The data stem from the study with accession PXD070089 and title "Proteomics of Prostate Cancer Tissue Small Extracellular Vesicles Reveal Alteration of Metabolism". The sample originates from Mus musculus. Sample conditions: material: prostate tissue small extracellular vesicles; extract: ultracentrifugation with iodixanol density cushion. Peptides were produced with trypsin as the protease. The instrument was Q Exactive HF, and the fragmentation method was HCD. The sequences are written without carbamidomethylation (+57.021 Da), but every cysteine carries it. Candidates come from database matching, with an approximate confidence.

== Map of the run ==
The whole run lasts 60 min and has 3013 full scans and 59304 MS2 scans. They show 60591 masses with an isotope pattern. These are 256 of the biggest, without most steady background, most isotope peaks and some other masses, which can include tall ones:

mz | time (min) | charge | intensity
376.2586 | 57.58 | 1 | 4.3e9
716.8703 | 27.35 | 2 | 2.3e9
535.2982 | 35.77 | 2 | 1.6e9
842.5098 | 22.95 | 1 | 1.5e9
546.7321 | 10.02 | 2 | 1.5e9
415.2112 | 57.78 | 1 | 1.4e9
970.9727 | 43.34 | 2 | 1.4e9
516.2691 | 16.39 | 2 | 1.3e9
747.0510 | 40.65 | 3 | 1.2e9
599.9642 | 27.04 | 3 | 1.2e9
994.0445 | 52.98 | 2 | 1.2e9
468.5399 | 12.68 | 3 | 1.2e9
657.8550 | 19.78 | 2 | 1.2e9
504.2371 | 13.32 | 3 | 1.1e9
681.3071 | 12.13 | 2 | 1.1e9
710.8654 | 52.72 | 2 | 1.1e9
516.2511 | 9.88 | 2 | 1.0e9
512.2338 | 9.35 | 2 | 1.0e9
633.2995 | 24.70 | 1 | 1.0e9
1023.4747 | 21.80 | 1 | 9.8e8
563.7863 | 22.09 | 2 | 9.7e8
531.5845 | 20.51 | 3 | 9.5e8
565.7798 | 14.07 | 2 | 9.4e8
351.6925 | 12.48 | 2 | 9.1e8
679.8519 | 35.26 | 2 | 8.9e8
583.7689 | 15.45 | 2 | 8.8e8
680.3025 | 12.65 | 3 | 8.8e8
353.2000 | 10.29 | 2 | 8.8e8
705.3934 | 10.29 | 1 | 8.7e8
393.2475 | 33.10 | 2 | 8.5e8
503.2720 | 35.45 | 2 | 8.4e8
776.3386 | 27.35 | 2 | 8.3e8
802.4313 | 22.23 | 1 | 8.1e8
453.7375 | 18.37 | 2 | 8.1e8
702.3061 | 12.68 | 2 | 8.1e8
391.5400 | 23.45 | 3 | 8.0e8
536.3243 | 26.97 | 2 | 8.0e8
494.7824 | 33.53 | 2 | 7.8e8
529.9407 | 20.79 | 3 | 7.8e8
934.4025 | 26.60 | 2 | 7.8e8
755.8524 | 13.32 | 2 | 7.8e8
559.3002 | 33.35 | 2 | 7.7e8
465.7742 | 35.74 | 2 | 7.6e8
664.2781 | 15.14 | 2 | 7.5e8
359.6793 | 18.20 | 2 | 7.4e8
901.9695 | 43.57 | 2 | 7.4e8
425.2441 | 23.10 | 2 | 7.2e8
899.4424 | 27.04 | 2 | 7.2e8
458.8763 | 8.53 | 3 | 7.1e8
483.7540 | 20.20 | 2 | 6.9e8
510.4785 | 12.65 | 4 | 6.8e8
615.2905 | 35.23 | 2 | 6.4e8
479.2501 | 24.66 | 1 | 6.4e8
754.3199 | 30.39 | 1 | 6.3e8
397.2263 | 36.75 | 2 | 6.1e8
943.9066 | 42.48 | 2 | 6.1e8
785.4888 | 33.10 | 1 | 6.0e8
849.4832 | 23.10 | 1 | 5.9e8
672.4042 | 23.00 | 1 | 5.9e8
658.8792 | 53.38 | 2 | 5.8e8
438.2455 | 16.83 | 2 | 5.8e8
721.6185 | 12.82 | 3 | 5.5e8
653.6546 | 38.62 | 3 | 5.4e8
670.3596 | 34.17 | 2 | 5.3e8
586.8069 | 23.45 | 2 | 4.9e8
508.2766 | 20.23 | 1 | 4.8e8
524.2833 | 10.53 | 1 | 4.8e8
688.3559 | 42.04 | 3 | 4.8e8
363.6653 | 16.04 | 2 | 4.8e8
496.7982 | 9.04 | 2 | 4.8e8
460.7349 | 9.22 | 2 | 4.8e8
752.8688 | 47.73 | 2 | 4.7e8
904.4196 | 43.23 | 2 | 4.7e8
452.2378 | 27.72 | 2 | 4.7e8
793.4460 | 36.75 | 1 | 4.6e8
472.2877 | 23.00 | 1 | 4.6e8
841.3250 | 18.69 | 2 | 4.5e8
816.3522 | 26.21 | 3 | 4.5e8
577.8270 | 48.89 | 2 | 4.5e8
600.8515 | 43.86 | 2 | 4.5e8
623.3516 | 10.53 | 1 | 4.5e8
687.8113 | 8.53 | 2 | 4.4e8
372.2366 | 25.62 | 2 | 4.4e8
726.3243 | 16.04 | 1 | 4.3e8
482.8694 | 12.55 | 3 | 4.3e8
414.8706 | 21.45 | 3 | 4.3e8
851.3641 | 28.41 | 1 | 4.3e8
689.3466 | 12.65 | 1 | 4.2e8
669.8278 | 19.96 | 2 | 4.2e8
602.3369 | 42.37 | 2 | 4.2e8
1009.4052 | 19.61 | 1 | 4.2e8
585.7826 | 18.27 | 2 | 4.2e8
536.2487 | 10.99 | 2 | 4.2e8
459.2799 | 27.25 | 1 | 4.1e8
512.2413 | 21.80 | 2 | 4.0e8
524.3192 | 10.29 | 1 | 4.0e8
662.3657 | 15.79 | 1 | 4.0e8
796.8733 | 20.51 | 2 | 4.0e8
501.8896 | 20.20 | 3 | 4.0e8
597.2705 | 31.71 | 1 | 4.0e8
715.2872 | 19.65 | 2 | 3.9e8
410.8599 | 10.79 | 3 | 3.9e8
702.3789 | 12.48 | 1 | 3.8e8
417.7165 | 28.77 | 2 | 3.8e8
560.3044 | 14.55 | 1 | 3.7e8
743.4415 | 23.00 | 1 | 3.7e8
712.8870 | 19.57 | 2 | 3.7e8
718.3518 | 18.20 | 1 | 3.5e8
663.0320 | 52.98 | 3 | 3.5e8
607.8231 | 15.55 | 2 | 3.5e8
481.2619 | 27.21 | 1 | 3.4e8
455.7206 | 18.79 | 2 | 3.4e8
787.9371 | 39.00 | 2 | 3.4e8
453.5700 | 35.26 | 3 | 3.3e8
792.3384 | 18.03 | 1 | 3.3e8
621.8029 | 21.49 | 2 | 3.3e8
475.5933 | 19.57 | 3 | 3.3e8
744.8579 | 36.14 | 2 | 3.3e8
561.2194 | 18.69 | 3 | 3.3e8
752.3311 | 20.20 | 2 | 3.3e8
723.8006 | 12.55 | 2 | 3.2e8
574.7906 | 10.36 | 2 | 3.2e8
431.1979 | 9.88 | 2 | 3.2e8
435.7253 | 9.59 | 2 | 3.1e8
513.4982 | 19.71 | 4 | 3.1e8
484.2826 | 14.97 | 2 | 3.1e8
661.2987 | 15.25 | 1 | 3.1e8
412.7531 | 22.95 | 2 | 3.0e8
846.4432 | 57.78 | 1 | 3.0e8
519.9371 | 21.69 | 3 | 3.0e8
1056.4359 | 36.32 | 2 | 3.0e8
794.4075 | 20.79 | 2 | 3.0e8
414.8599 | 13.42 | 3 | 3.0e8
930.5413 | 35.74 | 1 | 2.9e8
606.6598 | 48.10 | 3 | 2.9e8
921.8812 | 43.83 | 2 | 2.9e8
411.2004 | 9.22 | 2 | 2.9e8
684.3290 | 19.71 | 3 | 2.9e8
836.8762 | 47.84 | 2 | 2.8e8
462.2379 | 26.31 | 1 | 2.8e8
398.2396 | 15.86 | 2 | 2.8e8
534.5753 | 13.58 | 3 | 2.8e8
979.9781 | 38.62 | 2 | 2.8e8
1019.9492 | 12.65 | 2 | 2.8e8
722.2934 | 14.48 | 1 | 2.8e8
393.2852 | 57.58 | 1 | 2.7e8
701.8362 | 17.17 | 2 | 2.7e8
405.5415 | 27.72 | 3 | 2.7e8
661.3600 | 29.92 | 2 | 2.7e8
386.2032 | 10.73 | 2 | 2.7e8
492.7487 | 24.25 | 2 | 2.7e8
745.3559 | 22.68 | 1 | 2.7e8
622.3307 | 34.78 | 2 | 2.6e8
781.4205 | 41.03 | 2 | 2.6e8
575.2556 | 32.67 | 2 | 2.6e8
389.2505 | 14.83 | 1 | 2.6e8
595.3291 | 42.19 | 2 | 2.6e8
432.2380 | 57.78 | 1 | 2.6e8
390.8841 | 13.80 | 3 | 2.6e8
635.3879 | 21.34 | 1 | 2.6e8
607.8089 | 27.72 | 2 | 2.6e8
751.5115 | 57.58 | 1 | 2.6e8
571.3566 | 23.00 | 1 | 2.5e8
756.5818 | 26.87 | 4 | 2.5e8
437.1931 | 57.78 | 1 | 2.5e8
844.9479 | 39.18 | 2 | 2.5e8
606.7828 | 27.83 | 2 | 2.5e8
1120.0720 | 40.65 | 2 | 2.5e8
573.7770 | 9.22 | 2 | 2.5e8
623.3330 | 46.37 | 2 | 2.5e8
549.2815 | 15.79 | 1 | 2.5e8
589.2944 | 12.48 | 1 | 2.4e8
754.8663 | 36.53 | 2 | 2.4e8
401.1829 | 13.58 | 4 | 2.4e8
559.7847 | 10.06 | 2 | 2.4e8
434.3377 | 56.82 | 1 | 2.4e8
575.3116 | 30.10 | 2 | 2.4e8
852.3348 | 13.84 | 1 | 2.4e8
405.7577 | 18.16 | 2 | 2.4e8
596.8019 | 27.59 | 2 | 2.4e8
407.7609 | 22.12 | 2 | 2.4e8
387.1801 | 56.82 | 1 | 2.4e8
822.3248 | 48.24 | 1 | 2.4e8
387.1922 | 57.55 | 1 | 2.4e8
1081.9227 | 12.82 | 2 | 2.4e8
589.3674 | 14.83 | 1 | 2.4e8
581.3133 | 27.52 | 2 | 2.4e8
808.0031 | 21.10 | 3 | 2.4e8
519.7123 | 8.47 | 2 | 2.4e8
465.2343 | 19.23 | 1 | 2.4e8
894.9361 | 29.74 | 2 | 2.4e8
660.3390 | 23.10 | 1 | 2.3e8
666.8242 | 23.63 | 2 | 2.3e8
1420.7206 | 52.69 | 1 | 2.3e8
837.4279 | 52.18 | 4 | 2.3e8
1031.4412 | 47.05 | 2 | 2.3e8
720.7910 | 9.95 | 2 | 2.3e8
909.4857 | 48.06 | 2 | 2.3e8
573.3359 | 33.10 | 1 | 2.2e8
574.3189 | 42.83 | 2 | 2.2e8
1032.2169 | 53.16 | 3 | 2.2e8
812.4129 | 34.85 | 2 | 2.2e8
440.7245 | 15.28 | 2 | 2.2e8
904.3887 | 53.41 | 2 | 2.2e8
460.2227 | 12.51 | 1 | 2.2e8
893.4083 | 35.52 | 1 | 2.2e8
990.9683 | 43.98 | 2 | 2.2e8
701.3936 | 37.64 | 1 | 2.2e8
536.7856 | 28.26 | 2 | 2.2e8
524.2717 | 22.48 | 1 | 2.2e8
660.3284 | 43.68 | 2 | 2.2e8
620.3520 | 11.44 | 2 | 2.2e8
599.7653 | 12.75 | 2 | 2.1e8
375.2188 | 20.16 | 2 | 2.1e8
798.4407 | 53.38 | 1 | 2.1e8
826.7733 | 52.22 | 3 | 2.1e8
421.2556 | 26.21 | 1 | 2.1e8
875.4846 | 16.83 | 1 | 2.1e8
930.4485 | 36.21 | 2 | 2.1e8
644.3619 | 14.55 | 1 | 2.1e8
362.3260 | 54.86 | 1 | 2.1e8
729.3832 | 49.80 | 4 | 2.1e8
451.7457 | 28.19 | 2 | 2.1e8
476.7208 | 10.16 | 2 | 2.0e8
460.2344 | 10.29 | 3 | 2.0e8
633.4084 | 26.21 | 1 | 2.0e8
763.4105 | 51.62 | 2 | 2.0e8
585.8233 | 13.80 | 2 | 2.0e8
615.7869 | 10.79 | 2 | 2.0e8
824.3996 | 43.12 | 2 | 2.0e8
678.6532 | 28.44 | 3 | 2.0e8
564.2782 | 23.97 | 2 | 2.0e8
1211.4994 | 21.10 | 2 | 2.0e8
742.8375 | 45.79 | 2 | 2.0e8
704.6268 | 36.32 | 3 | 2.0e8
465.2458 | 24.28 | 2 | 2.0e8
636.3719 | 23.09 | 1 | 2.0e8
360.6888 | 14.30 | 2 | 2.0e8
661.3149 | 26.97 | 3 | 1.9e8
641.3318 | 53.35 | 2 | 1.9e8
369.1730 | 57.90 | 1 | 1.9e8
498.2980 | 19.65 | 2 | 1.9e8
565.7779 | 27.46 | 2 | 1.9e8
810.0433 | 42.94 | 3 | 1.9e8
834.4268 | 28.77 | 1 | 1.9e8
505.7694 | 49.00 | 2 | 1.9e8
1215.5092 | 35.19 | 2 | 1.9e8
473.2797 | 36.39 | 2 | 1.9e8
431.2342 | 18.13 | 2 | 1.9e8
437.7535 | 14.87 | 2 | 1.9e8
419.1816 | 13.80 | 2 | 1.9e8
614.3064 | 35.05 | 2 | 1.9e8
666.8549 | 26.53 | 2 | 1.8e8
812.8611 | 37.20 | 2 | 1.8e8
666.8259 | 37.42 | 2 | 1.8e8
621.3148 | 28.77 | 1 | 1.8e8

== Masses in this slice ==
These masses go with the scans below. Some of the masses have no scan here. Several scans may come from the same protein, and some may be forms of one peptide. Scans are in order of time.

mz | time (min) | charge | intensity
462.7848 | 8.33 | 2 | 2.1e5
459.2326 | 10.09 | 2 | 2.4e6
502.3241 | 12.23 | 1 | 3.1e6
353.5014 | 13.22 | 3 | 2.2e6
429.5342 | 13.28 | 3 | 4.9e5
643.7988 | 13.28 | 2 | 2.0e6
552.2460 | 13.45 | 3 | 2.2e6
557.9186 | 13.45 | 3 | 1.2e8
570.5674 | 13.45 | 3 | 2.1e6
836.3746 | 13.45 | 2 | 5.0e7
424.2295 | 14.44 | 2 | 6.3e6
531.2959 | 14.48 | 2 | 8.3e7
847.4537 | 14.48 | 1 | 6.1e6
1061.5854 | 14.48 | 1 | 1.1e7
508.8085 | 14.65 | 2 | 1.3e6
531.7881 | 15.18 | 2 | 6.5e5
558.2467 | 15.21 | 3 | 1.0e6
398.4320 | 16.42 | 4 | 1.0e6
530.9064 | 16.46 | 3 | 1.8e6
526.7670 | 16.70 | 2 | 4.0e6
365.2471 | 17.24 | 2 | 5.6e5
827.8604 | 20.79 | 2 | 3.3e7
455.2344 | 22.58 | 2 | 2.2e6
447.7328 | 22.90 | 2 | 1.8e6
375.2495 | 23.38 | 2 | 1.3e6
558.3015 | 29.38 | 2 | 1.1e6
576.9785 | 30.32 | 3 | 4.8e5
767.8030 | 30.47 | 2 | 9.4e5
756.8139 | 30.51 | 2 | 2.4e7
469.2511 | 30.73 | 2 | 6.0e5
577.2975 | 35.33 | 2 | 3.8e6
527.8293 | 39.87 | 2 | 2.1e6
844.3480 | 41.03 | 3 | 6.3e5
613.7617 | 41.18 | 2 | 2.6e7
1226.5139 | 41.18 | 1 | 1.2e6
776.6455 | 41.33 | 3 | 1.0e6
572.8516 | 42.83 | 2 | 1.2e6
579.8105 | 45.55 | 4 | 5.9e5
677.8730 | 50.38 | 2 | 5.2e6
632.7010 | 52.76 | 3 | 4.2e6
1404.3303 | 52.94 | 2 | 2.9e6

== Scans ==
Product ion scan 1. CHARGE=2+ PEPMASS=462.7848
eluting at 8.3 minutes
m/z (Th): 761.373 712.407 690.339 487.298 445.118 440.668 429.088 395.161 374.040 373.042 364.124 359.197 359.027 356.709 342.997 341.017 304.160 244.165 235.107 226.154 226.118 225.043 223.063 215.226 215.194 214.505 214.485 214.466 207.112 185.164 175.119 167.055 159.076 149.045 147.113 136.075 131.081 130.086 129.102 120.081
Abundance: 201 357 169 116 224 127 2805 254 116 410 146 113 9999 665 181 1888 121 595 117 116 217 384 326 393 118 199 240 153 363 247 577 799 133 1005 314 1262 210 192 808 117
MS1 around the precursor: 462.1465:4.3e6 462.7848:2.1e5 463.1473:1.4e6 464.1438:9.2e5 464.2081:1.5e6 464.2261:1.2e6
Matches: {"IVPQKPSR": 0.75, "anything else": 0.25}
Protein: Titin (Ttn, A2ASS6), if the peptide is right
Assignments:
y6²⁺: 356.709
y1: 175.119
y6: 712.407
a2: 185.164
y4: 487.298

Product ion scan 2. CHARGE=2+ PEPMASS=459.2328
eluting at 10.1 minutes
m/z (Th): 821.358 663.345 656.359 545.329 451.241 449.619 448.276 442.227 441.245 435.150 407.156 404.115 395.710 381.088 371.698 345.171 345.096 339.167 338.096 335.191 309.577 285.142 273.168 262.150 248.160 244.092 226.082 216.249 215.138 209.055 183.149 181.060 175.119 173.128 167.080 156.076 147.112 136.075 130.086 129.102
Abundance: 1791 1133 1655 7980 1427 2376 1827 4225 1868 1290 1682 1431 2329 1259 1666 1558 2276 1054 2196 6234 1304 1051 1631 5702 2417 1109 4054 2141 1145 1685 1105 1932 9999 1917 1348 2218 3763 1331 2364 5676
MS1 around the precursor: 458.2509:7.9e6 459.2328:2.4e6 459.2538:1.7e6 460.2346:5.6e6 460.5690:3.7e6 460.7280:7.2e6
Matches: {"ENEPLSTK": 0.99}
Protein: Titin (Ttn, A2ASS6)
Assignments:
y5: 545.329
y3: 335.191
y1-H2O: 129.102
b2-H2O: 226.082
y1: 147.112
y2: 248.160
y1-NH3: 130.086
y4: 448.276
y6-H2O: 656.359
y5²⁺: 273.168
b2: 244.092

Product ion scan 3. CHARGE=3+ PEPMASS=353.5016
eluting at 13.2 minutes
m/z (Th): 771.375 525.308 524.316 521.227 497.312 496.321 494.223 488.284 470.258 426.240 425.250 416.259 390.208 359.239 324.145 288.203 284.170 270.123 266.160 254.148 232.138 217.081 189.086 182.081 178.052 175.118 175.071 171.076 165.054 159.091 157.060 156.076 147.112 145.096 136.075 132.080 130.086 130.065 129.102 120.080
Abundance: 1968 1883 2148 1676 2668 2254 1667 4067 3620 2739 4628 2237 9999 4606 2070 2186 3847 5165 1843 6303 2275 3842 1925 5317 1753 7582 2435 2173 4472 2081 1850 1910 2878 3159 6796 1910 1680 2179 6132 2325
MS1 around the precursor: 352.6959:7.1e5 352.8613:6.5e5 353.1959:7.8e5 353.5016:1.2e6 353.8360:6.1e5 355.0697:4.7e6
Matches: {"ATDSDVWHK": 0.99}
Protein: Titin (Ttn, A2ASS6)
Assignments:
y1-H2O: 129.102
y2: 284.170
a2: 145.096
y1: 147.112
immonium W: 159.091
y6: 771.375
y2-H2O: 266.160
y1-NH3: 130.086
y8²⁺: 494.223

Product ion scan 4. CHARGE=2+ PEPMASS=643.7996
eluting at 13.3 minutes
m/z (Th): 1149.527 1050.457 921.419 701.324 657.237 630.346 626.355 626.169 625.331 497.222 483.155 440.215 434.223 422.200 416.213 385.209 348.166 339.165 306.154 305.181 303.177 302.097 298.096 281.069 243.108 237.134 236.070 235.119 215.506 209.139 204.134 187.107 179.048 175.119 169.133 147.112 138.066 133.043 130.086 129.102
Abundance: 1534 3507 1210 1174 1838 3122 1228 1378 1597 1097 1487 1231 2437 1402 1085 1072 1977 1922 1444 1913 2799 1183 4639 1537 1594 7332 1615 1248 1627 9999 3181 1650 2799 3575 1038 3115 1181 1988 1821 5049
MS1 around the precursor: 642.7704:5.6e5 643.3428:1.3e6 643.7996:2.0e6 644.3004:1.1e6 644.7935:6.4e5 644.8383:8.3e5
Matches: {"HVEMCPVGTEK": 0.99}
Protein: Titin (Ttn, A2ASS6)
Assignments:
a2: 209.139
b2: 237.134
y1-H2O: 129.102
y9: 1050.457
y6: 630.346
y1: 147.112
y4: 434.223
immonium C(cam): 133.043
b3-H2O: 348.166
y1-NH3: 130.086
y10: 1149.527
y8: 921.419
b4: 497.222
y4-H2O: 416.213

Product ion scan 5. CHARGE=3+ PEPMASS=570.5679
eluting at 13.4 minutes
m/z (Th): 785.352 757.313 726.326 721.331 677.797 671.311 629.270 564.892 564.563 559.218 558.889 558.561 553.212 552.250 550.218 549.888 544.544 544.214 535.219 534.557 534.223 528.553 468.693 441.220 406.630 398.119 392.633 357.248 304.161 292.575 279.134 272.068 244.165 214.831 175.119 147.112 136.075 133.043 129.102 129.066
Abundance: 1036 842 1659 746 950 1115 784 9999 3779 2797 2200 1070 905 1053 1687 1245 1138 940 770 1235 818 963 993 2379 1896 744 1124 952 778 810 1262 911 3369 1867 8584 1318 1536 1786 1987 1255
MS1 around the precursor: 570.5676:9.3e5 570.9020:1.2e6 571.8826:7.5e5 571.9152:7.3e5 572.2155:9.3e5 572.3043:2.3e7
Matches: {"QCQEVEINTEHER, carrying a calcium ion in place of two protons (+37.947 Da) at an undetermined site": 0.40, "anything else": 0.60}
Protein: Prolactin-induced protein (Sva, E9PX96), if the peptide is right
Assignments:
precursor-NH3³⁺: 564.892
y1: 175.119
precursor-H2O³⁺: 564.563
y3: 441.220
immonium C(cam): 133.043
y5: 671.311
y4-H2O: 552.250
y6: 785.352
b2-NH3: 272.068
y2: 304.161

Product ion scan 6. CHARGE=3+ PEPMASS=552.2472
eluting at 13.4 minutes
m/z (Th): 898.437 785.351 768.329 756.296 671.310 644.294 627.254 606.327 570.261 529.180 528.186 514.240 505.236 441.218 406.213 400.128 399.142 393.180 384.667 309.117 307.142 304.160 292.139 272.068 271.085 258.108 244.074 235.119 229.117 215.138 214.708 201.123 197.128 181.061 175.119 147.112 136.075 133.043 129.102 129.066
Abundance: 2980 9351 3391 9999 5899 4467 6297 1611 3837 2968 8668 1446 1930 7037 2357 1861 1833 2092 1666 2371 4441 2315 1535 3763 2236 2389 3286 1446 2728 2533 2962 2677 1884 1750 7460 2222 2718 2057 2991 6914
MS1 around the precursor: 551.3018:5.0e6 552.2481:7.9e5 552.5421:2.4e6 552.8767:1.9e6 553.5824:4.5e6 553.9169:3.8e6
Matches: {"[-17.0265]-QCQEVEINTEHER": 0.90}
Protein: Prolactin-induced protein (Sva, E9PX96)
Assignments:
y6: 785.351
y1: 175.119
y3: 441.218
y5: 671.310
y4: 570.261
b2: 272.068
y6-NH3: 768.329
a2: 244.074
y7: 898.437
int EV: 229.117
int EV-CO: 201.123
int QE: 258.108
y2: 304.160
y6²⁺: 393.180
immonium C(cam): 133.043
y8-H2O²⁺: 505.236
b3: 400.128
y6-NH3²⁺: 384.667
y8²⁺: 514.240

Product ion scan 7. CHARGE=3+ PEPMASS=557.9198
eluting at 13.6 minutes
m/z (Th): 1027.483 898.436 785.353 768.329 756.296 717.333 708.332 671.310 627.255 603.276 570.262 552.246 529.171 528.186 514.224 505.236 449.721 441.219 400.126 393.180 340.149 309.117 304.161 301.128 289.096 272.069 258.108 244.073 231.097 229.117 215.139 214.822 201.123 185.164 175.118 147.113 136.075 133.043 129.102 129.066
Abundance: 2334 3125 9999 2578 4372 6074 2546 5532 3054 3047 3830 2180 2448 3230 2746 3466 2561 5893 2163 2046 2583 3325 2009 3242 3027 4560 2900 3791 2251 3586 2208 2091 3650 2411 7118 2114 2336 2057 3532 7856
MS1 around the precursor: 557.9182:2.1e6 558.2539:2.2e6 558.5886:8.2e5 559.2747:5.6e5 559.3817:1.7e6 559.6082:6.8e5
Against scan 6, the neutral mass is about 17.02 Da heavier. Recurring here: scan 6's y1, y2, y3, y4, y5, y6, y6²⁺ and y7.
Matches: {"QCQEVEINTEHER": 0.99}
Protein: Prolactin-induced protein (Sva, E9PX96)
Assignments:
y6: 785.353
y1: 175.118
y3: 441.219
y5: 671.310
b2-NH3: 272.069
b6-H2O: 756.296
y4: 570.262
int EV-CO: 201.123
int EV: 229.117
y8-H2O²⁺: 505.236
b4-H2O: 528.186
y7: 898.436
b5-H2O: 627.255
b2: 289.096
int QE: 258.108
y6-NH3: 768.329
y7²⁺: 449.721
b4-NH3: 529.171
y8: 1027.483
int TE: 231.097
precursor-NH3³⁺: 552.246
b3-NH3: 400.126
immonium C(cam): 133.043
y6²⁺: 393.180
y2: 304.161

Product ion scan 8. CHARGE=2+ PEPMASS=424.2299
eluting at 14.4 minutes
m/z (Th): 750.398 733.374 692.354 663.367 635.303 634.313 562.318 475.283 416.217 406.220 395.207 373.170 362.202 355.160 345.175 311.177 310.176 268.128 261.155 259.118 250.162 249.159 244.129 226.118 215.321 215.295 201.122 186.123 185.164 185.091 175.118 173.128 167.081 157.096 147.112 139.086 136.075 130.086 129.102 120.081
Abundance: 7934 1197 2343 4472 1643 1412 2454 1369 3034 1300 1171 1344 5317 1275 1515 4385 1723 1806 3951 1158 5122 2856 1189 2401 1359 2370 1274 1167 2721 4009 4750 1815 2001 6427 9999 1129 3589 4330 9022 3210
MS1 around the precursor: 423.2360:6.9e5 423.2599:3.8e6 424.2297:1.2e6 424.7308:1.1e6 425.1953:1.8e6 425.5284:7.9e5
Matches: {"PSTSITNK": 0.99}
Protein: Prolactin-induced protein (Sva, E9PX96)
Assignments:
y1: 147.112
y1-H2O: 129.102
y7: 750.398
a2: 157.096
y3: 362.202
y6: 663.367
y1-NH3: 130.086
b2: 185.091
y2: 261.155
y5: 562.318
b2-H2O: 167.081
int SI-CO: 173.128
b3-H2O: 268.128
y3-NH3: 345.175
y4: 475.283
b4: 373.170
b4-H2O: 355.160
int SI: 201.122
y7-NH3: 733.374
y2-NH3: 244.129

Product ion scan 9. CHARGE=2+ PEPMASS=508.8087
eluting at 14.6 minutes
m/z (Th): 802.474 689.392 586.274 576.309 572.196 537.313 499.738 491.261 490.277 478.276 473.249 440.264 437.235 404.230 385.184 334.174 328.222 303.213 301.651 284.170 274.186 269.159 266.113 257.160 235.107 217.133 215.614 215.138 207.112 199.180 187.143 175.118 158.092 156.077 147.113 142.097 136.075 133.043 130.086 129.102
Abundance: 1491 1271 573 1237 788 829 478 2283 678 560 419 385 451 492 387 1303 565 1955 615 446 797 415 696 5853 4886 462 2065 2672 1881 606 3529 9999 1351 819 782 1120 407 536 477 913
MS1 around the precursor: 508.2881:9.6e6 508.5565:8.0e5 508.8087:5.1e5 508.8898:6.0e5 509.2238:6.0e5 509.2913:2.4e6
Matches: {"TIILASDKR": 0.99}
Protein: Major urinary protein 11 (Mup11, P04938) (or a close relative)
Assignments:
y1: 175.118
a2: 187.143
b2: 215.138
y2: 303.213
y7: 802.474
y1-NH3: 158.092
y6: 689.392
y5: 576.309
b3: 328.222

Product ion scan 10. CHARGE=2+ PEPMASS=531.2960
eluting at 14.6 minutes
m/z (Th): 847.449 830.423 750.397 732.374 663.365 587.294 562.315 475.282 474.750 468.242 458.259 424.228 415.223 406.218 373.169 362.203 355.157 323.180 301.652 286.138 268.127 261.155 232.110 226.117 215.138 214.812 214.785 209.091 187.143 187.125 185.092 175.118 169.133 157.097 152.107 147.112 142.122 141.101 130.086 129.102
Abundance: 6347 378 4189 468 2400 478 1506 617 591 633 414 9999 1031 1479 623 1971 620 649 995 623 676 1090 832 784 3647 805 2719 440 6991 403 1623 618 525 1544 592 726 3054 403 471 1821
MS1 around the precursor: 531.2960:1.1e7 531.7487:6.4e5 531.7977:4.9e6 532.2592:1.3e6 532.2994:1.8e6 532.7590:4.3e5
Compared with scan 8, this peptide measures about 214.13 Da heavier. Recurring here: scan 8's y1, y2, y3, y4, y5, y6 and y7.
Matches: {"ITPSTSITNK": 0.99}
Protein: Prolactin-induced protein (Sva, E9PX96)
Assignments:
y8²⁺: 424.228
a2: 187.143
y8: 847.449
y7: 750.397
b2: 215.138
y6: 663.365
y3: 362.203
y1-H2O: 129.102
int PS: 185.092
int PS-CO: 157.097
y5: 562.315
y2: 261.155
y8-H2O²⁺: 415.223
y1: 147.112
int TPS-H2O: 268.127
y6-H2O²⁺: 323.180
int TPS: 286.138
int PSTS: 373.169
y4: 475.282
y9²⁺: 474.750
y1-NH3: 130.086
y4-NH3: 458.259
y8-NH3: 830.423

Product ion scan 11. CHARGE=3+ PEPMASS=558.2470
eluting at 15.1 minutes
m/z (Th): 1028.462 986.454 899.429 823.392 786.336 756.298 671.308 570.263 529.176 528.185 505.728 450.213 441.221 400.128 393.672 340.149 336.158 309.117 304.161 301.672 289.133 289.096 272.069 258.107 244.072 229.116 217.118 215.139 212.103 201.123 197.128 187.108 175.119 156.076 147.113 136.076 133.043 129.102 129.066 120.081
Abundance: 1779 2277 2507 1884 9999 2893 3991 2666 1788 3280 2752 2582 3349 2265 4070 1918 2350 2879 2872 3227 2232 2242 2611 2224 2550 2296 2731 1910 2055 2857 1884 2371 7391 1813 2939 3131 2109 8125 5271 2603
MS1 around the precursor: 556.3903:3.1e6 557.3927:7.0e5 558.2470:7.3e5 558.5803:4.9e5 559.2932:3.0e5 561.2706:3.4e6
Against scan 7, this peptide measures about 0.98 Da heavier. Recurring here: scan 7's b2, y1, y2, y3, y4 and y5. Moved by the same mass, divided by the ion's charge: that scan's y6 to 786.336, y6²⁺ to 393.672, y7²⁺ to 450.213, y8 to 1028.462.
Matches: {"QCQEVEIN[+0.9840]TEHER": 0.99}
Protein: Prolactin-induced protein (Sva, E9PX96)
Assignments:
y6: 786.336
y1: 175.119
y6²⁺: 393.672
y5: 671.308
y3: 441.221
b4-H2O: 528.185
b6-H2O: 756.298
y2: 304.161
int EV-CO: 201.123
y8-H2O²⁺: 505.728
y4: 570.263
b2-NH3: 272.069
y7²⁺: 450.213
y5²⁺: 336.158
int EV: 229.116
b3-NH3: 400.128
b2: 289.096
int QE: 258.107
immonium C(cam): 133.043
y8: 1028.462

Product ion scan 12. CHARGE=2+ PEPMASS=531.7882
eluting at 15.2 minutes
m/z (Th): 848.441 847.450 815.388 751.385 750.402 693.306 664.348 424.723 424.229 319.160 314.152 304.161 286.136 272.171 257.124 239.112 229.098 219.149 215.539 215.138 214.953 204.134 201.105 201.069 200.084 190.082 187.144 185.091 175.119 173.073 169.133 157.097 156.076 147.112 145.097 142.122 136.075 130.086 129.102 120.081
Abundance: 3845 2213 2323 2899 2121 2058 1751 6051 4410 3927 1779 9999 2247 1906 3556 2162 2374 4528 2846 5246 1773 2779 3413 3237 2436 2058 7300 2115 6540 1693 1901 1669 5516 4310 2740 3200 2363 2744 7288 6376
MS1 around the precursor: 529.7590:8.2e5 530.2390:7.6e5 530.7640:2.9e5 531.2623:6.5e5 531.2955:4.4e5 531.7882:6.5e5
Compared with scan 10, this peptide measures about 0.98 Da heavier. Recurring here: scan 10's b2 and y1. Moved by the same mass, divided by the ion's charge: scan 10's y6 to 664.348, y7 to 751.385, y8 to 848.441, y8²⁺ to 424.723.
Matches: {"ITPSTSITN[+0.9840]K": 0.80, "anything else": 0.20}
Protein: Prolactin-induced protein (Sva, E9PX96), if the peptide is right
Assignments:
a2: 187.144
y1-H2O: 129.102
y8²⁺: 424.723
b2: 215.138
y1: 147.112
y8: 848.441
y7: 751.385
y1-NH3: 130.086
y6: 664.348

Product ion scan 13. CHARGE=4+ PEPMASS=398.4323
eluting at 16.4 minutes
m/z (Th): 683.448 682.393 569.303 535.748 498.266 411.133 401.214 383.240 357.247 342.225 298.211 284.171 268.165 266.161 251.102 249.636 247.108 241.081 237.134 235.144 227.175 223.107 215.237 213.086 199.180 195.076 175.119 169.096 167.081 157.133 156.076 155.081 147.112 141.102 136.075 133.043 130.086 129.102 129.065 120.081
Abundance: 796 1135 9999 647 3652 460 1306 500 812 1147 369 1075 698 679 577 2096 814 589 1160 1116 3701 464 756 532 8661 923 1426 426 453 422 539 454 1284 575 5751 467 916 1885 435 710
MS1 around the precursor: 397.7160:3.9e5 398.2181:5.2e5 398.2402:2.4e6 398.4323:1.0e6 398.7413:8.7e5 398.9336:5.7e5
Matches: {"EEYVHEEEYVHK": 0.90}
Protein: Titin (Ttn, A2ASS6)
Assignments:
immonium Y: 136.075
y1-H2O: 129.102
y1: 147.112
y2: 284.171
y1-NH3: 130.086
y2-H2O: 266.161
y8²⁺: 535.748
b2-H2O: 241.081
y3: 383.240

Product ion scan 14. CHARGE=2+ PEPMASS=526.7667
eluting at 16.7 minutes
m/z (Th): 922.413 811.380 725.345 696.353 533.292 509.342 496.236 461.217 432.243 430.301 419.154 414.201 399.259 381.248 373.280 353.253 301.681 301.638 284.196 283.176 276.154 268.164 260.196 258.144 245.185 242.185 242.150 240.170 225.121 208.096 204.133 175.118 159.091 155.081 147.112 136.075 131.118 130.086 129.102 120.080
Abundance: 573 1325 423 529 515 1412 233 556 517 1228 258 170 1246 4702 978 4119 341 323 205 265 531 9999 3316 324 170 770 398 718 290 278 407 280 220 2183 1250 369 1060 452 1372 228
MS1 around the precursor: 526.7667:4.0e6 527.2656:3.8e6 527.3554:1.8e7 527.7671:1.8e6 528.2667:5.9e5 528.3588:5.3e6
Matches: {"LQDYTGVEK": 0.99}
Protein: Titin (Ttn, A2ASS6)
Assignments:
y1-H2O: 129.102
y7: 811.380
y1: 147.112
y8-NH3: 922.413
y8-H2O²⁺: 461.217
y2: 276.154
y6: 696.353
y4: 432.243
y5: 533.292
y1-NH3: 130.086
b2: 242.150
immonium Y: 136.075
y2-H2O: 258.144
b2-NH3: 225.121

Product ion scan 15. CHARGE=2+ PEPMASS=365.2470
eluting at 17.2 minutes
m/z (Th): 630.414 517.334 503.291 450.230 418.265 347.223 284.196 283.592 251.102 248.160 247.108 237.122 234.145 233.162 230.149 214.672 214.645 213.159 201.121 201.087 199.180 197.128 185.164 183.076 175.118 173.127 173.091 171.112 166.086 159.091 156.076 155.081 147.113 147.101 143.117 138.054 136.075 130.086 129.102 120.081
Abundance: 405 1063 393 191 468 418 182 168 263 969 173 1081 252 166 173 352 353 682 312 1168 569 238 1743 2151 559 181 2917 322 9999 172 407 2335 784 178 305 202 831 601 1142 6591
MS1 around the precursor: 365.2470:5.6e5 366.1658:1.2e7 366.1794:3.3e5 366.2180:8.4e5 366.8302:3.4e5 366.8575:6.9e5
Matches: {"VLVAVTK": 0.99}
Protein: Titin (Ttn, A2ASS6)
Assignments:
a2: 185.164
y1-H2O: 129.102
y5: 517.334
y2: 248.160
y1: 147.113
b2: 213.159
y1-NH3: 130.086
y4: 418.265
y3: 347.223
y6: 630.414
y4-NH3²⁺: 201.121
y2-H2O: 230.149

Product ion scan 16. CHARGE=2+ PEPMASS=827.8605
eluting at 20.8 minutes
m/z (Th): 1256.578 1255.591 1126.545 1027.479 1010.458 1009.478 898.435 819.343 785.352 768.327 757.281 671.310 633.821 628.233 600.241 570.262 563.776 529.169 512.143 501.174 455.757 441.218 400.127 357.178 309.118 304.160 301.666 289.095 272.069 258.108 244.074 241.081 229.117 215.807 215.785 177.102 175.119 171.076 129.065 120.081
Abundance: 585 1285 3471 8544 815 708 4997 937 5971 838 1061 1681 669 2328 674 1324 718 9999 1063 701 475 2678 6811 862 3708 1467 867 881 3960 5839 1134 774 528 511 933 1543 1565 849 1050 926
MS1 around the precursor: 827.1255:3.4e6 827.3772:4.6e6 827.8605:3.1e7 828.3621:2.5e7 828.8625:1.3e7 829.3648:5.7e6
The same neutral mass as scan 6, at another charge, but 7 min later. Recurring here: that scan's b3, y1, y2, y3, y4, y5, y6 and y7.
Matches: {"[-17.0265]-QCQEVEINTEHER": 0.99}
Protein: Prolactin-induced protein (Sva, E9PX96)
Assignments:
b4: 529.169
y8: 1027.479
b3: 400.127
y6: 785.352
int QE: 258.108
y7: 898.435
b2: 272.069
y9: 1126.545
y3: 441.218
b5: 628.233
y5: 671.310
y1: 175.119
y2: 304.160
y4: 570.262
y10: 1255.591
a2: 244.074
b4-NH3: 512.143
b6: 757.281
precursor-NH3²⁺: 819.343
int CQ: 289.095
int QEV: 357.178
y6-NH3: 768.327
y8-NH3: 1010.458
y9²⁺: 563.776
a4: 501.174
a5: 600.241
int EV: 229.117

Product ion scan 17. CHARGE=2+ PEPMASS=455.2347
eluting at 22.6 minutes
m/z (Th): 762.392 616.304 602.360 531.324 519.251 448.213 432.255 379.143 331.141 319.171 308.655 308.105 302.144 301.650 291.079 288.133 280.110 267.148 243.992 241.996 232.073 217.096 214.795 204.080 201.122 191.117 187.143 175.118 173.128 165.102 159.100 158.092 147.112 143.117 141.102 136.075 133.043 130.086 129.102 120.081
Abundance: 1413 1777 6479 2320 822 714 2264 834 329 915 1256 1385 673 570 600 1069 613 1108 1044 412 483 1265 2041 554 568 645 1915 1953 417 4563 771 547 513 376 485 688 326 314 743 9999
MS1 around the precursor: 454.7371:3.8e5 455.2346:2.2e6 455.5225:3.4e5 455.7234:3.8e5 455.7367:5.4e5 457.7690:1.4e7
Matches: {"FCAVISGR": 0.99}
Protein: Titin (Ttn, A2ASS6)
Assignments:
immonium F: 120.081
y6: 602.360
y5: 531.324
y4: 432.255
y1: 175.118
y7: 762.392
b2: 308.105
y3: 319.171
b3: 379.143
y3-NH3: 302.144
a2: 280.110
int IS: 201.122
int CA-CO: 204.080
y1-NH3: 158.092
int CA: 232.073
int IS-CO: 173.128
int CAV: 331.141
immonium C(cam): 133.043

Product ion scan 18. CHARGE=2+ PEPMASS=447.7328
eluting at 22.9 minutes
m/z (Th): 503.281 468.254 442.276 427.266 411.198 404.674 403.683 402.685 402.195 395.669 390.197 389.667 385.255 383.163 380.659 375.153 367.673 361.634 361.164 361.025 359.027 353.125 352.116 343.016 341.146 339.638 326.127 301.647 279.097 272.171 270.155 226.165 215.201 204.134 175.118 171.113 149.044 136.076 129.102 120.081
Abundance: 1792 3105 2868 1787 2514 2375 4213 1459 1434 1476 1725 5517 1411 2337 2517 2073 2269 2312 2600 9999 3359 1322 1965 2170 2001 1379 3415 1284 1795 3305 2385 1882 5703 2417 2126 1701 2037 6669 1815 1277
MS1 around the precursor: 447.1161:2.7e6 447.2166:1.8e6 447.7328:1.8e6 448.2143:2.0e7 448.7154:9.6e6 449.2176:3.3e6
Matches: {"YDIIADGK": 0.90}
Protein: Titin (Ttn, A2ASS6)
Assignments:
immonium Y: 136.076
y2: 204.134
y1-H2O: 129.102
b2: 279.097
y5: 503.281
y4: 390.197

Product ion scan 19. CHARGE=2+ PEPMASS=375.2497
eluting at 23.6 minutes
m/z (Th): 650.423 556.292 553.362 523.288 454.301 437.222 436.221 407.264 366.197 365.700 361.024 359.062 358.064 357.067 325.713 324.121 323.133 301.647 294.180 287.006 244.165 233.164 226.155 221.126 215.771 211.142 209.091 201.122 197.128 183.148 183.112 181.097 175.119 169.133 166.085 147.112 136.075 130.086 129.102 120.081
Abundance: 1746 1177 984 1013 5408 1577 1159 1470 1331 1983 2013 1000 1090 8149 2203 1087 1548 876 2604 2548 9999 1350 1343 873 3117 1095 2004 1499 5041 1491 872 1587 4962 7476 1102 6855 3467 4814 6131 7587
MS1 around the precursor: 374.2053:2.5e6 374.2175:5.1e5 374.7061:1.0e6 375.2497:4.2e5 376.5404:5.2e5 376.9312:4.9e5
Matches: {"VPVPIPK": 0.98}
Protein: Titin (Ttn, A2ASS6)
Assignments:
y2: 244.165
a2: 169.133
y1: 147.112
y1-H2O: 129.102
y4: 454.301
b2: 197.128
y1-NH3: 130.086
int PVP: 294.180
y6²⁺: 325.713
y6: 650.423
int PVPI: 407.264
y2-H2O: 226.155

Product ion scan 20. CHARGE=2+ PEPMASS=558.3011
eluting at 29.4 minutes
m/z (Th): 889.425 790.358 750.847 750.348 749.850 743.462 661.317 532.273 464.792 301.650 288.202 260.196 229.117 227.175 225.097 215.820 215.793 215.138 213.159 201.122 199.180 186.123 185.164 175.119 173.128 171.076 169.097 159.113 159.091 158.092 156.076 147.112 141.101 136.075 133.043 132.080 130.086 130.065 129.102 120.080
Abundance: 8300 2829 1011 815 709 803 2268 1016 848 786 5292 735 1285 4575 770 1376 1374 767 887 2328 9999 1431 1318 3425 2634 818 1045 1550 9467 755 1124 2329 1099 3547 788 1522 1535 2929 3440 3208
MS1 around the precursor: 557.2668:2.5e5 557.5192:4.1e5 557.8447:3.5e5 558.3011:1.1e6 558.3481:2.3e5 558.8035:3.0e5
Matches: {"LIVEEEDLR": 0.99}
Protein: Titin (Ttn, A2ASS6)
Assignments:
a2: 199.180
y7: 889.425
y2: 288.202
b2: 227.175
y1: 175.119
y6: 790.358
int VE-CO: 201.122
y5: 661.317
int IV-CO: 185.164
int VE: 229.117
y4: 532.273
int IV: 213.159
y1-NH3: 158.092

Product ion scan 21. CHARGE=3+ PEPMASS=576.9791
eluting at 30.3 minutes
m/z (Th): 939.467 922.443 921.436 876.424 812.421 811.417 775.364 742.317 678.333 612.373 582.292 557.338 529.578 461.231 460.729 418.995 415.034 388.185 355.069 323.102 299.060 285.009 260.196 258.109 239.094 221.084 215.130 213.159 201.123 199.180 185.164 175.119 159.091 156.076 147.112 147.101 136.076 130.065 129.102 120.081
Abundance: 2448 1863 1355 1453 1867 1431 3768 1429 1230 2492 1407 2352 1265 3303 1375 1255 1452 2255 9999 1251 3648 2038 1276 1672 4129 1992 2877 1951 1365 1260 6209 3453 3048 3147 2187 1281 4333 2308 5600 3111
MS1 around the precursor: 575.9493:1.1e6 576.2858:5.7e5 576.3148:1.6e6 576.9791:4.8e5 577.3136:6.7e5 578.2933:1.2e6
Matches: {"LKGEALLQTPECEIK": 0.90}
Protein: Titin (Ttn, A2ASS6)
Assignments:
y1-H2O: 129.102
y6: 775.364
b6: 612.373
y6²⁺: 388.185
y1: 147.112
y2: 260.196

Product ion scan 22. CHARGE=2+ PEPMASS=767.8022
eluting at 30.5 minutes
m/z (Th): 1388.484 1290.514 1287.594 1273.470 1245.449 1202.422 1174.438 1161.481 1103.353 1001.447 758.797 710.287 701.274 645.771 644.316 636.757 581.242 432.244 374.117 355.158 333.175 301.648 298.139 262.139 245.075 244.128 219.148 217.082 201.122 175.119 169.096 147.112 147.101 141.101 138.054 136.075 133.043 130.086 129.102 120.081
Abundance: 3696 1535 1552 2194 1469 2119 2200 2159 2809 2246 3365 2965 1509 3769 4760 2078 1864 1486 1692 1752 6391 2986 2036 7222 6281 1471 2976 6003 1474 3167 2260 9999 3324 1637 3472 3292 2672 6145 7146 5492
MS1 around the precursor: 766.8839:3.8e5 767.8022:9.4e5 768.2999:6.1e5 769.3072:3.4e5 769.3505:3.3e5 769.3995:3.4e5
Matches: {"DEECSELSMVADK and a sodium ion in place of a proton (+21.982 Da), position not fixed by the fragments": 0.90}
Protein: Major urinary protein 11 (Mup11, P04938) (or a close relative)
Assignments:
y1: 147.112
y2: 262.139
y1-H2O: 129.102
y3: 333.175
b2: 245.075
y1-NH3: 130.086
a2: 217.082
y11²⁺: 645.771
b12: 1388.484
precursor-H2O²⁺: 758.797
y12²⁺: 710.287
b9: 1103.353
immonium C(cam): 133.043
y9: 1001.447
b11: 1273.470
y10: 1161.481
b10: 1202.422
y11-H2O²⁺: 636.757
y10²⁺: 581.242
b3: 374.117
y11: 1290.514
y12-H2O²⁺: 701.274
y4: 432.244
int LS: 201.122
y2-H2O: 244.128

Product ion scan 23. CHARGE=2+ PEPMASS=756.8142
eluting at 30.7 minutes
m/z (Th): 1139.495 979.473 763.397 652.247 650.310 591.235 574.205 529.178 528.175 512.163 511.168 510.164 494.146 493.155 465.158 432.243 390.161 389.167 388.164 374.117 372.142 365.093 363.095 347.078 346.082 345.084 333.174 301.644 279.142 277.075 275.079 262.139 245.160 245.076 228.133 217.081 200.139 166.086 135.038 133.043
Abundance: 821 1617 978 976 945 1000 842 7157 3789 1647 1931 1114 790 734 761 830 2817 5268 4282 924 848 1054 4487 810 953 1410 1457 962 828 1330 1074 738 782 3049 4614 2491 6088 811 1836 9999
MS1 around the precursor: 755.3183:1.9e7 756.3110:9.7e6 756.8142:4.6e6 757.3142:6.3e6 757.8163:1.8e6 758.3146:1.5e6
Relative to scan 22, the neutral mass is about 21.98 Da lighter. The peaks in common include that scan's b2, b3, y2, y3 and y4. Moved by the same mass: that scan's y9 to 979.473, y10 to 1139.495.
Matches: {"DEECSELSMVADK": 0.99}
Protein: Major urinary protein 11 (Mup11, P04938) (or a close relative)
Assignments:
immonium C(cam): 133.043
b2: 245.076
a2: 217.081
y9: 979.473
y3: 333.174
y7: 763.397
y6: 650.310
b3: 374.117
y4: 432.243
y10: 1139.495
y2: 262.139

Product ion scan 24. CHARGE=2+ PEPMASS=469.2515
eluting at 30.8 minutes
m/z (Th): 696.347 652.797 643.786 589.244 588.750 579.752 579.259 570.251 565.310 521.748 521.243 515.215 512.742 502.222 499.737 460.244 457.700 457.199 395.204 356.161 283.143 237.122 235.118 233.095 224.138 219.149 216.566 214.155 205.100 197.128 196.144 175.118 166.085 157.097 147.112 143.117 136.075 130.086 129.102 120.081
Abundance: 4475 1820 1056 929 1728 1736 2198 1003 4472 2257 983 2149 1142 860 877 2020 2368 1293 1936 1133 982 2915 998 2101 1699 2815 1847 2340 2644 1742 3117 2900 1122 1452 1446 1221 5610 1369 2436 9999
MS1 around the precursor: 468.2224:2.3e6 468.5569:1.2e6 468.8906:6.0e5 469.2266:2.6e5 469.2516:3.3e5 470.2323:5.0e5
Matches: {"QLMGLYGR": 0.98}
Protein: Major urinary protein 11 (Mup11, P04938) (or a close relative)
Assignments:
immonium Y: 136.075
y6: 696.347
y5: 565.310
y1: 175.118
a2: 214.155
precursor-H2O²⁺: 460.244
y3: 395.204
b2-H2O: 224.138
b3-NH3: 356.161

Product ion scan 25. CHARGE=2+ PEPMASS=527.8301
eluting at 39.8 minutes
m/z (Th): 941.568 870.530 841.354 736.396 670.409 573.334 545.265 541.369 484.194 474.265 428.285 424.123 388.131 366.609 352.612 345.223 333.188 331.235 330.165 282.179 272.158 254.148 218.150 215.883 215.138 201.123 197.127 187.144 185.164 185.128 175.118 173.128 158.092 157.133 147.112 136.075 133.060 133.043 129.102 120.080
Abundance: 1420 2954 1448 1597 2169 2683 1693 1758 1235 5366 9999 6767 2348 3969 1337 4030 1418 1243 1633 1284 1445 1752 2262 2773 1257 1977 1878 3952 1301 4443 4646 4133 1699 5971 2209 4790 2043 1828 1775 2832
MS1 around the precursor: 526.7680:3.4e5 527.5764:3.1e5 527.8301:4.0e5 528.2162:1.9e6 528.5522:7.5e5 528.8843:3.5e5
Matches: {"IASLEIPLAK": 0.99}
Protein: Titin (Ttn, A2ASS6)
Assignments:
y4: 428.285
a2: 157.133
b2: 185.128
y8: 870.530
y2: 218.150
y1: 147.112
y6: 670.409
y2-NH3: 201.123
y1-H2O: 129.102
y5: 541.369
b3-H2O: 254.148
int SLE: 330.165
b3: 272.158
y9: 941.568
int PLA: 282.179
y3: 331.235

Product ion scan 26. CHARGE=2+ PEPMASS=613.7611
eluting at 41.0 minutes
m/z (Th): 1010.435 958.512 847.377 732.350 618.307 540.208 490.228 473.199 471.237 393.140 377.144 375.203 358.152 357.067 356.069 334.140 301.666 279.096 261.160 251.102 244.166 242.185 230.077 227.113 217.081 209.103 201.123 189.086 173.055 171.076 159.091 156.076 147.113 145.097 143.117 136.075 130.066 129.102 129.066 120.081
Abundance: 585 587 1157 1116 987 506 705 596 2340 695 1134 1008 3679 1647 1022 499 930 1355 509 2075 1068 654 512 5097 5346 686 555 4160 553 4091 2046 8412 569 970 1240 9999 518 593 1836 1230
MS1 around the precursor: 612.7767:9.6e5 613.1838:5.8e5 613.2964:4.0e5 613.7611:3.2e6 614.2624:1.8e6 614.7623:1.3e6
Matches: {"TDYDNFLMAH": 0.99}
Protein: Major urinary protein 11 (Mup11, P04938) (or a close relative)
Assignments:
immonium Y: 136.075
y1: 156.076
b2: 217.081
y2: 227.113
a2: 189.086
y3: 358.152
y4: 471.237
int DY-CO: 251.102
int DY: 279.096
immonium F: 120.081
y7: 847.377
int DNF: 377.144
y6: 732.350
int NFL: 375.203
y5: 618.307
int DNFL: 490.228
int YDN: 393.140
y2-H2O: 209.103
y8: 1010.435
int DN: 230.077
int FL: 261.160
int YDNF: 540.208

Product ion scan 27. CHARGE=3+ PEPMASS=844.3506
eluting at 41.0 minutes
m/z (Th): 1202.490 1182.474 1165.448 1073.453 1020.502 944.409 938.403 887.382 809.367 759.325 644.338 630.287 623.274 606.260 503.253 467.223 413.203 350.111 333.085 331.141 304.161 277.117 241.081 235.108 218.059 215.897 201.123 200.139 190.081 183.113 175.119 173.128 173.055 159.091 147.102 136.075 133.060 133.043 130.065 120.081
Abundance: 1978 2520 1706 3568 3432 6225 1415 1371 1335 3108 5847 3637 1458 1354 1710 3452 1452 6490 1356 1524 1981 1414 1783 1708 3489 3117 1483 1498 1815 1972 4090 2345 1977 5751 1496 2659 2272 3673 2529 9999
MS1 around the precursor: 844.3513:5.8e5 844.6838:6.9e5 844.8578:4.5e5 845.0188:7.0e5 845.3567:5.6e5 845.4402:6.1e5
Matches: {"QVHEEWEEDFEEGQEYYER": 0.99}
Protein: Titin (Ttn, A2ASS6)
Assignments:
immonium F: 120.081
y7: 944.409
immonium W: 159.091
y1: 175.119
y4: 630.287
y8: 1073.453
y3: 467.223
y5: 759.325
immonium Y: 136.075
b9: 1182.474
y2: 304.161
y9: 1202.490
b9-NH3: 1165.448
a2: 200.139
b5: 623.274
b7: 938.403
int FE: 277.117
y6: 887.382
b5-NH3: 606.260
b6: 809.367

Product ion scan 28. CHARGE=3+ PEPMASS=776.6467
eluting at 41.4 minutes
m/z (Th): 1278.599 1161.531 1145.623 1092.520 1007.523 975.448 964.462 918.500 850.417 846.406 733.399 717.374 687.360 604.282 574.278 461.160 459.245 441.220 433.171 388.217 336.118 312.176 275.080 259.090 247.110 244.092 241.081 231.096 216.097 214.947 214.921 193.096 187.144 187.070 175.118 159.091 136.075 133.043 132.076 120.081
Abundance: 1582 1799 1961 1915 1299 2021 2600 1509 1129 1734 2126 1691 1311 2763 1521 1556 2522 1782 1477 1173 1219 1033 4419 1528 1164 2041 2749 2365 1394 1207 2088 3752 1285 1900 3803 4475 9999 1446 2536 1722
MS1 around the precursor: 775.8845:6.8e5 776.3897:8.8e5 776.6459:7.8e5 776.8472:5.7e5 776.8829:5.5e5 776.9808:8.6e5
Matches: {"EEGYDEGEEEWEEIYHER": 0.90}
Protein: Titin (Ttn, A2ASS6)
Assignments:
immonium Y: 136.075
immonium W: 159.091
y1: 175.118
y4: 604.282
b2-H2O: 241.081
a2: 231.096
y7: 975.448
int EG: 187.070
y8: 1161.531
y3: 441.220
y6: 846.406
y5: 717.374
b4-H2O: 461.160
b2: 259.090
int GYD: 336.118

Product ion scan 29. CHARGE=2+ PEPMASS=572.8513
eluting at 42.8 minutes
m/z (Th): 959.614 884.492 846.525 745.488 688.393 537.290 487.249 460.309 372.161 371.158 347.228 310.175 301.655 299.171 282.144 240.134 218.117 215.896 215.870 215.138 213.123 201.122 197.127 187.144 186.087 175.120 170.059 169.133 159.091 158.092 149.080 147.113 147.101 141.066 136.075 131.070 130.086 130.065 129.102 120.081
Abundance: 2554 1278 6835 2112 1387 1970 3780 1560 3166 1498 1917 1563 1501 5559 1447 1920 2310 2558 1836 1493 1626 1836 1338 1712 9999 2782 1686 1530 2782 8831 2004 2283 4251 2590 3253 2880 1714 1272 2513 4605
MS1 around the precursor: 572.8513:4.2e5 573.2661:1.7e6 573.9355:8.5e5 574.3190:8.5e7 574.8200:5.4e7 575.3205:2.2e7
Matches: {"NAITTAILTVK": 0.99}
Protein: Titin (Ttn, A2ASS6)
Assignments:
b2: 186.087
a2: 158.092
y8: 846.525
b3: 299.171
y9: 959.614
y1-H2O: 129.102
y1: 147.113
y7: 745.488
y3: 347.228
int TV: 201.122
y1-NH3: 130.086
int IT-CO: 187.144
y4: 460.309
int IT: 215.138
b3-NH3: 282.144
int IT-H2O: 197.127

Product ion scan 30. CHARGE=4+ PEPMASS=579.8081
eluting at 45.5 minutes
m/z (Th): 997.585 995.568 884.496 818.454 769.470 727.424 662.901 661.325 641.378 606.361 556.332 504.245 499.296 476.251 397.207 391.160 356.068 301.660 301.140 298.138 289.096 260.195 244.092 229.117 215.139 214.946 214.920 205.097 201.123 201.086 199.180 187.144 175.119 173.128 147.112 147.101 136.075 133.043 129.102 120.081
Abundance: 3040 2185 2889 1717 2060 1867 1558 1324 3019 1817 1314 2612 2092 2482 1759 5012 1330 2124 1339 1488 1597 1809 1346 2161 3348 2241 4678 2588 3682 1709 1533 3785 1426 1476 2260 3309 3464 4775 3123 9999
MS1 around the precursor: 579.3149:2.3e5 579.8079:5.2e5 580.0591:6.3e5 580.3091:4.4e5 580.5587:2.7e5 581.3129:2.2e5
Matches: {"FGADICQAELTIIDKPHFIK": 0.99}
Protein: Titin (Ttn, A2ASS6)
Assignments:
immonium F: 120.081
b4: 391.160
immonium C(cam): 133.043
int LT-CO: 187.144
int DI-CO: 201.123
int LT: 215.139
y1-H2O: 129.102
y8: 997.585
y5: 641.378
y7: 884.496
b5: 504.245
b2: 205.097
a5: 476.251
y1: 147.112
int DI: 229.117
y8²⁺: 499.296
y6: 769.470
y12²⁺: 727.424
y10²⁺: 606.361
y2: 260.195
y14-NH3²⁺: 818.454
int AE: 201.086
int CQ: 289.096
y11²⁺: 662.901
int GAD: 244.092

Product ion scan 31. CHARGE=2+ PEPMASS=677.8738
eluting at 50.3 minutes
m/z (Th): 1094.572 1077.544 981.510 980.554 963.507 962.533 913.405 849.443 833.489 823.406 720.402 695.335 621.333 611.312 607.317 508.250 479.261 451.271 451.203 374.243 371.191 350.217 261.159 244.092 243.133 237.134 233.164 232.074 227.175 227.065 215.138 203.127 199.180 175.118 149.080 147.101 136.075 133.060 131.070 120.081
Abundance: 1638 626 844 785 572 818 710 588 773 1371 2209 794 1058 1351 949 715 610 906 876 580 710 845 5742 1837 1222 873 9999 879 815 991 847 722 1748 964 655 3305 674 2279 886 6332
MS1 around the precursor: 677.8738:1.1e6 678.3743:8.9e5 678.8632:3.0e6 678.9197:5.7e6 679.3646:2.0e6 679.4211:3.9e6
Matches: {"LFLEQIHVLEN": 0.99}
Protein: Major urinary protein 11 (Mup11, P04938) (or a close relative)
Assignments:
a2: 233.164
immonium F: 120.081
b2: 261.159
y1: 133.060
y2-H2O: 244.092
y9: 1094.572
y5: 611.312
int LE: 243.133
y10²⁺: 621.333
int HV: 237.134
int LE-CO: 215.138
int IHV: 350.217
b8: 980.554
int EQIH: 508.250
int LEQ: 371.191
int HVLE: 479.261
b3: 374.243

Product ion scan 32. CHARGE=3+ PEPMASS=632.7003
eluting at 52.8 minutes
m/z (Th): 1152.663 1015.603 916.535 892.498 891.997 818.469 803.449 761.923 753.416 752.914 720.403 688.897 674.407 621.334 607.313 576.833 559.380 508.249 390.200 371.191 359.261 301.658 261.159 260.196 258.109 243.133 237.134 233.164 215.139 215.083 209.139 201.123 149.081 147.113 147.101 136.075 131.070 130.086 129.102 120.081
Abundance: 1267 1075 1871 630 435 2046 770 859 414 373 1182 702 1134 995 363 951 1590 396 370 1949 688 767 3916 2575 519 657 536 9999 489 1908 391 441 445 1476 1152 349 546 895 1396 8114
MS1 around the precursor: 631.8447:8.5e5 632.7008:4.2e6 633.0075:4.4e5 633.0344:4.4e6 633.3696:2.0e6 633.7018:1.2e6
Against scan 31, the neutral mass is about 541.35 Da heavier. Shared peaks include that scan's b2. Moved by the same mass, divided by the ion's charge: scan 31's y1 to 674.407 (y6 here), y5 to 1152.663 (y10 here), y10²⁺ to 891.997 (y15²⁺ here).
Matches: {"LFLEQIHVLEN[+0.9840]SLVLK": 0.99}
Protein: Major urinary protein 11 (Mup11, P04938) (or a close relative)
Assignments:
a2: 233.164
immonium F: 120.081
b2: 261.159
y2: 260.196
y14²⁺: 818.469
int LEQ: 371.191
y8: 916.535
y5: 559.380
y1: 147.113
y1-H2O: 129.102
y10: 1152.663
y6: 674.407
y9: 1015.603
y10²⁺: 576.833
y1-NH3: 130.086
y13²⁺: 761.923
y7: 803.449
y12-NH3²⁺: 688.897
y3: 359.261
int LE: 243.133
y15²⁺ isotope: 892.498
int HV: 237.134
int EQ: 258.109
int LE-CO: 215.139
int SL: 201.123
y15²⁺: 891.997
y13-NH3²⁺: 753.416
int EQIH: 508.249
int HV-CO: 209.139
y13-H2O²⁺: 752.914
int FLE: 390.200

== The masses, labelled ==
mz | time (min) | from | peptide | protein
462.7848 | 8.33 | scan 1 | IVPQKPSR (uncertain) | Ttn, if the peptide is right
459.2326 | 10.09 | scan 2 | ENEPLSTK | Ttn
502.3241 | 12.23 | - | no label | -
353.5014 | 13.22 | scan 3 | ATDSDVWHK | Ttn
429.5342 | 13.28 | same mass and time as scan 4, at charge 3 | HVEMCPVGTEK | Ttn
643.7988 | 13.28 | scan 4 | HVEMCPVGTEK | Ttn
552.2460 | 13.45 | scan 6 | [-17.0265]-QCQEVEINTEHER | Sva
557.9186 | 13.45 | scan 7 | QCQEVEINTEHER | Sva
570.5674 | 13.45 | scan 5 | QCQEVEINTEHER plus a calcium ion in place of two protons (+37.947 Da), site not determined (only a guess) | Sva, if the peptide is right
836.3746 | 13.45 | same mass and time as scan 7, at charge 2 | QCQEVEINTEHER | Sva
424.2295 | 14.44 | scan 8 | PSTSITNK | Sva
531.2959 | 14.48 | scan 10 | ITPSTSITNK | Sva
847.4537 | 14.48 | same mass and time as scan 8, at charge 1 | PSTSITNK | Sva
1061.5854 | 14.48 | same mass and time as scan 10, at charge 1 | ITPSTSITNK | Sva
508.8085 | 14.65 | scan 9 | TIILASDKR | Mup11 (or a close relative)
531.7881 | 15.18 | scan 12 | ITPSTSITN[+0.9840]K (uncertain) | Sva, if the peptide is right
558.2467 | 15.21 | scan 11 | QCQEVEIN[+0.9840]TEHER | Sva
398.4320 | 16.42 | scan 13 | EEYVHEEEYVHK | Ttn
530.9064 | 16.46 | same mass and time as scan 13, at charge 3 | EEYVHEEEYVHK | Ttn
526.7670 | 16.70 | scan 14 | LQDYTGVEK | Ttn
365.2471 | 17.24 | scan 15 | VLVAVTK | Ttn
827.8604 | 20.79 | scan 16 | [-17.0265]-QCQEVEINTEHER | Sva
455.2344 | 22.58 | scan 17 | FCAVISGR | Ttn
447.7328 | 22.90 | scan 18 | YDIIADGK | Ttn
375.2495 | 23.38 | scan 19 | VPVPIPK | Ttn
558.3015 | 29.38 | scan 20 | LIVEEEDLR | Ttn
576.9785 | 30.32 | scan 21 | LKGEALLQTPECEIK | Ttn
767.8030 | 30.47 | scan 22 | DEECSELSMVADK + a sodium ion in place of a proton (+21.982 Da) (site open) | Mup11 (or a close relative)
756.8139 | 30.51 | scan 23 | DEECSELSMVADK | Mup11 (or a close relative)
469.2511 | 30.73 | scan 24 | QLMGLYGR | Mup11 (or a close relative)
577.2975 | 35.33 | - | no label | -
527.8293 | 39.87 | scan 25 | IASLEIPLAK | Ttn
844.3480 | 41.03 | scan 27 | QVHEEWEEDFEEGQEYYER | Ttn
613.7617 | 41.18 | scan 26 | TDYDNFLMAH | Mup11 (or a close relative)
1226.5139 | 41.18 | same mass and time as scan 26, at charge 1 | TDYDNFLMAH | Mup11 (or a close relative)
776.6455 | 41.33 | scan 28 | EEGYDEGEEEWEEIYHER | Ttn
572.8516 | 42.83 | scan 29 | NAITTAILTVK | Ttn
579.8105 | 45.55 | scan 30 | FGADICQAELTIIDKPHFIK | Ttn
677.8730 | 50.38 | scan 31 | LFLEQIHVLEN | Mup11 (or a close relative)
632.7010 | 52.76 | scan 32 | LFLEQIHVLEN[+0.9840]SLVLK | Mup11 (or a close relative)
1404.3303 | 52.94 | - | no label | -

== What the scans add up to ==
- Scans 2, 3, 4, 13, 14, 15, 17, 18, 19, 20, 21, 25, 27, 28, 29 and 30: 16 peptides of Titin (Ttn, A2ASS6). These scans cover residues 3264-3271, 4517-4536, 4586-4595, 9998-10034, 10187-10193, 10522-10528, 10800-10811, 13261-13271, 13813-13821, 13930-13944, 14386-14393, 14516-14524, 14825-14832, 15613-15621 and 16109-16119 of its 35213 residues. Scan 1 may belong here too.
- Scans 6, 7, 8, 10, 11 and 16: 3 peptides of Prolactin-induced protein (Sva, E9PX96). These scans cover residues 55-64 and 81-93 of its 165 residues. Scans 5 and 12 may belong here too.
- Scans 9, 22, 23, 24, 26, 31 and 32: 6 peptides of Major urinary protein 11 (Mup11, P04938). These scans cover residues 40-48, 59-74, 80-92, 114-123 and 134-141 of its 181 residues. Each could also come from a close relative.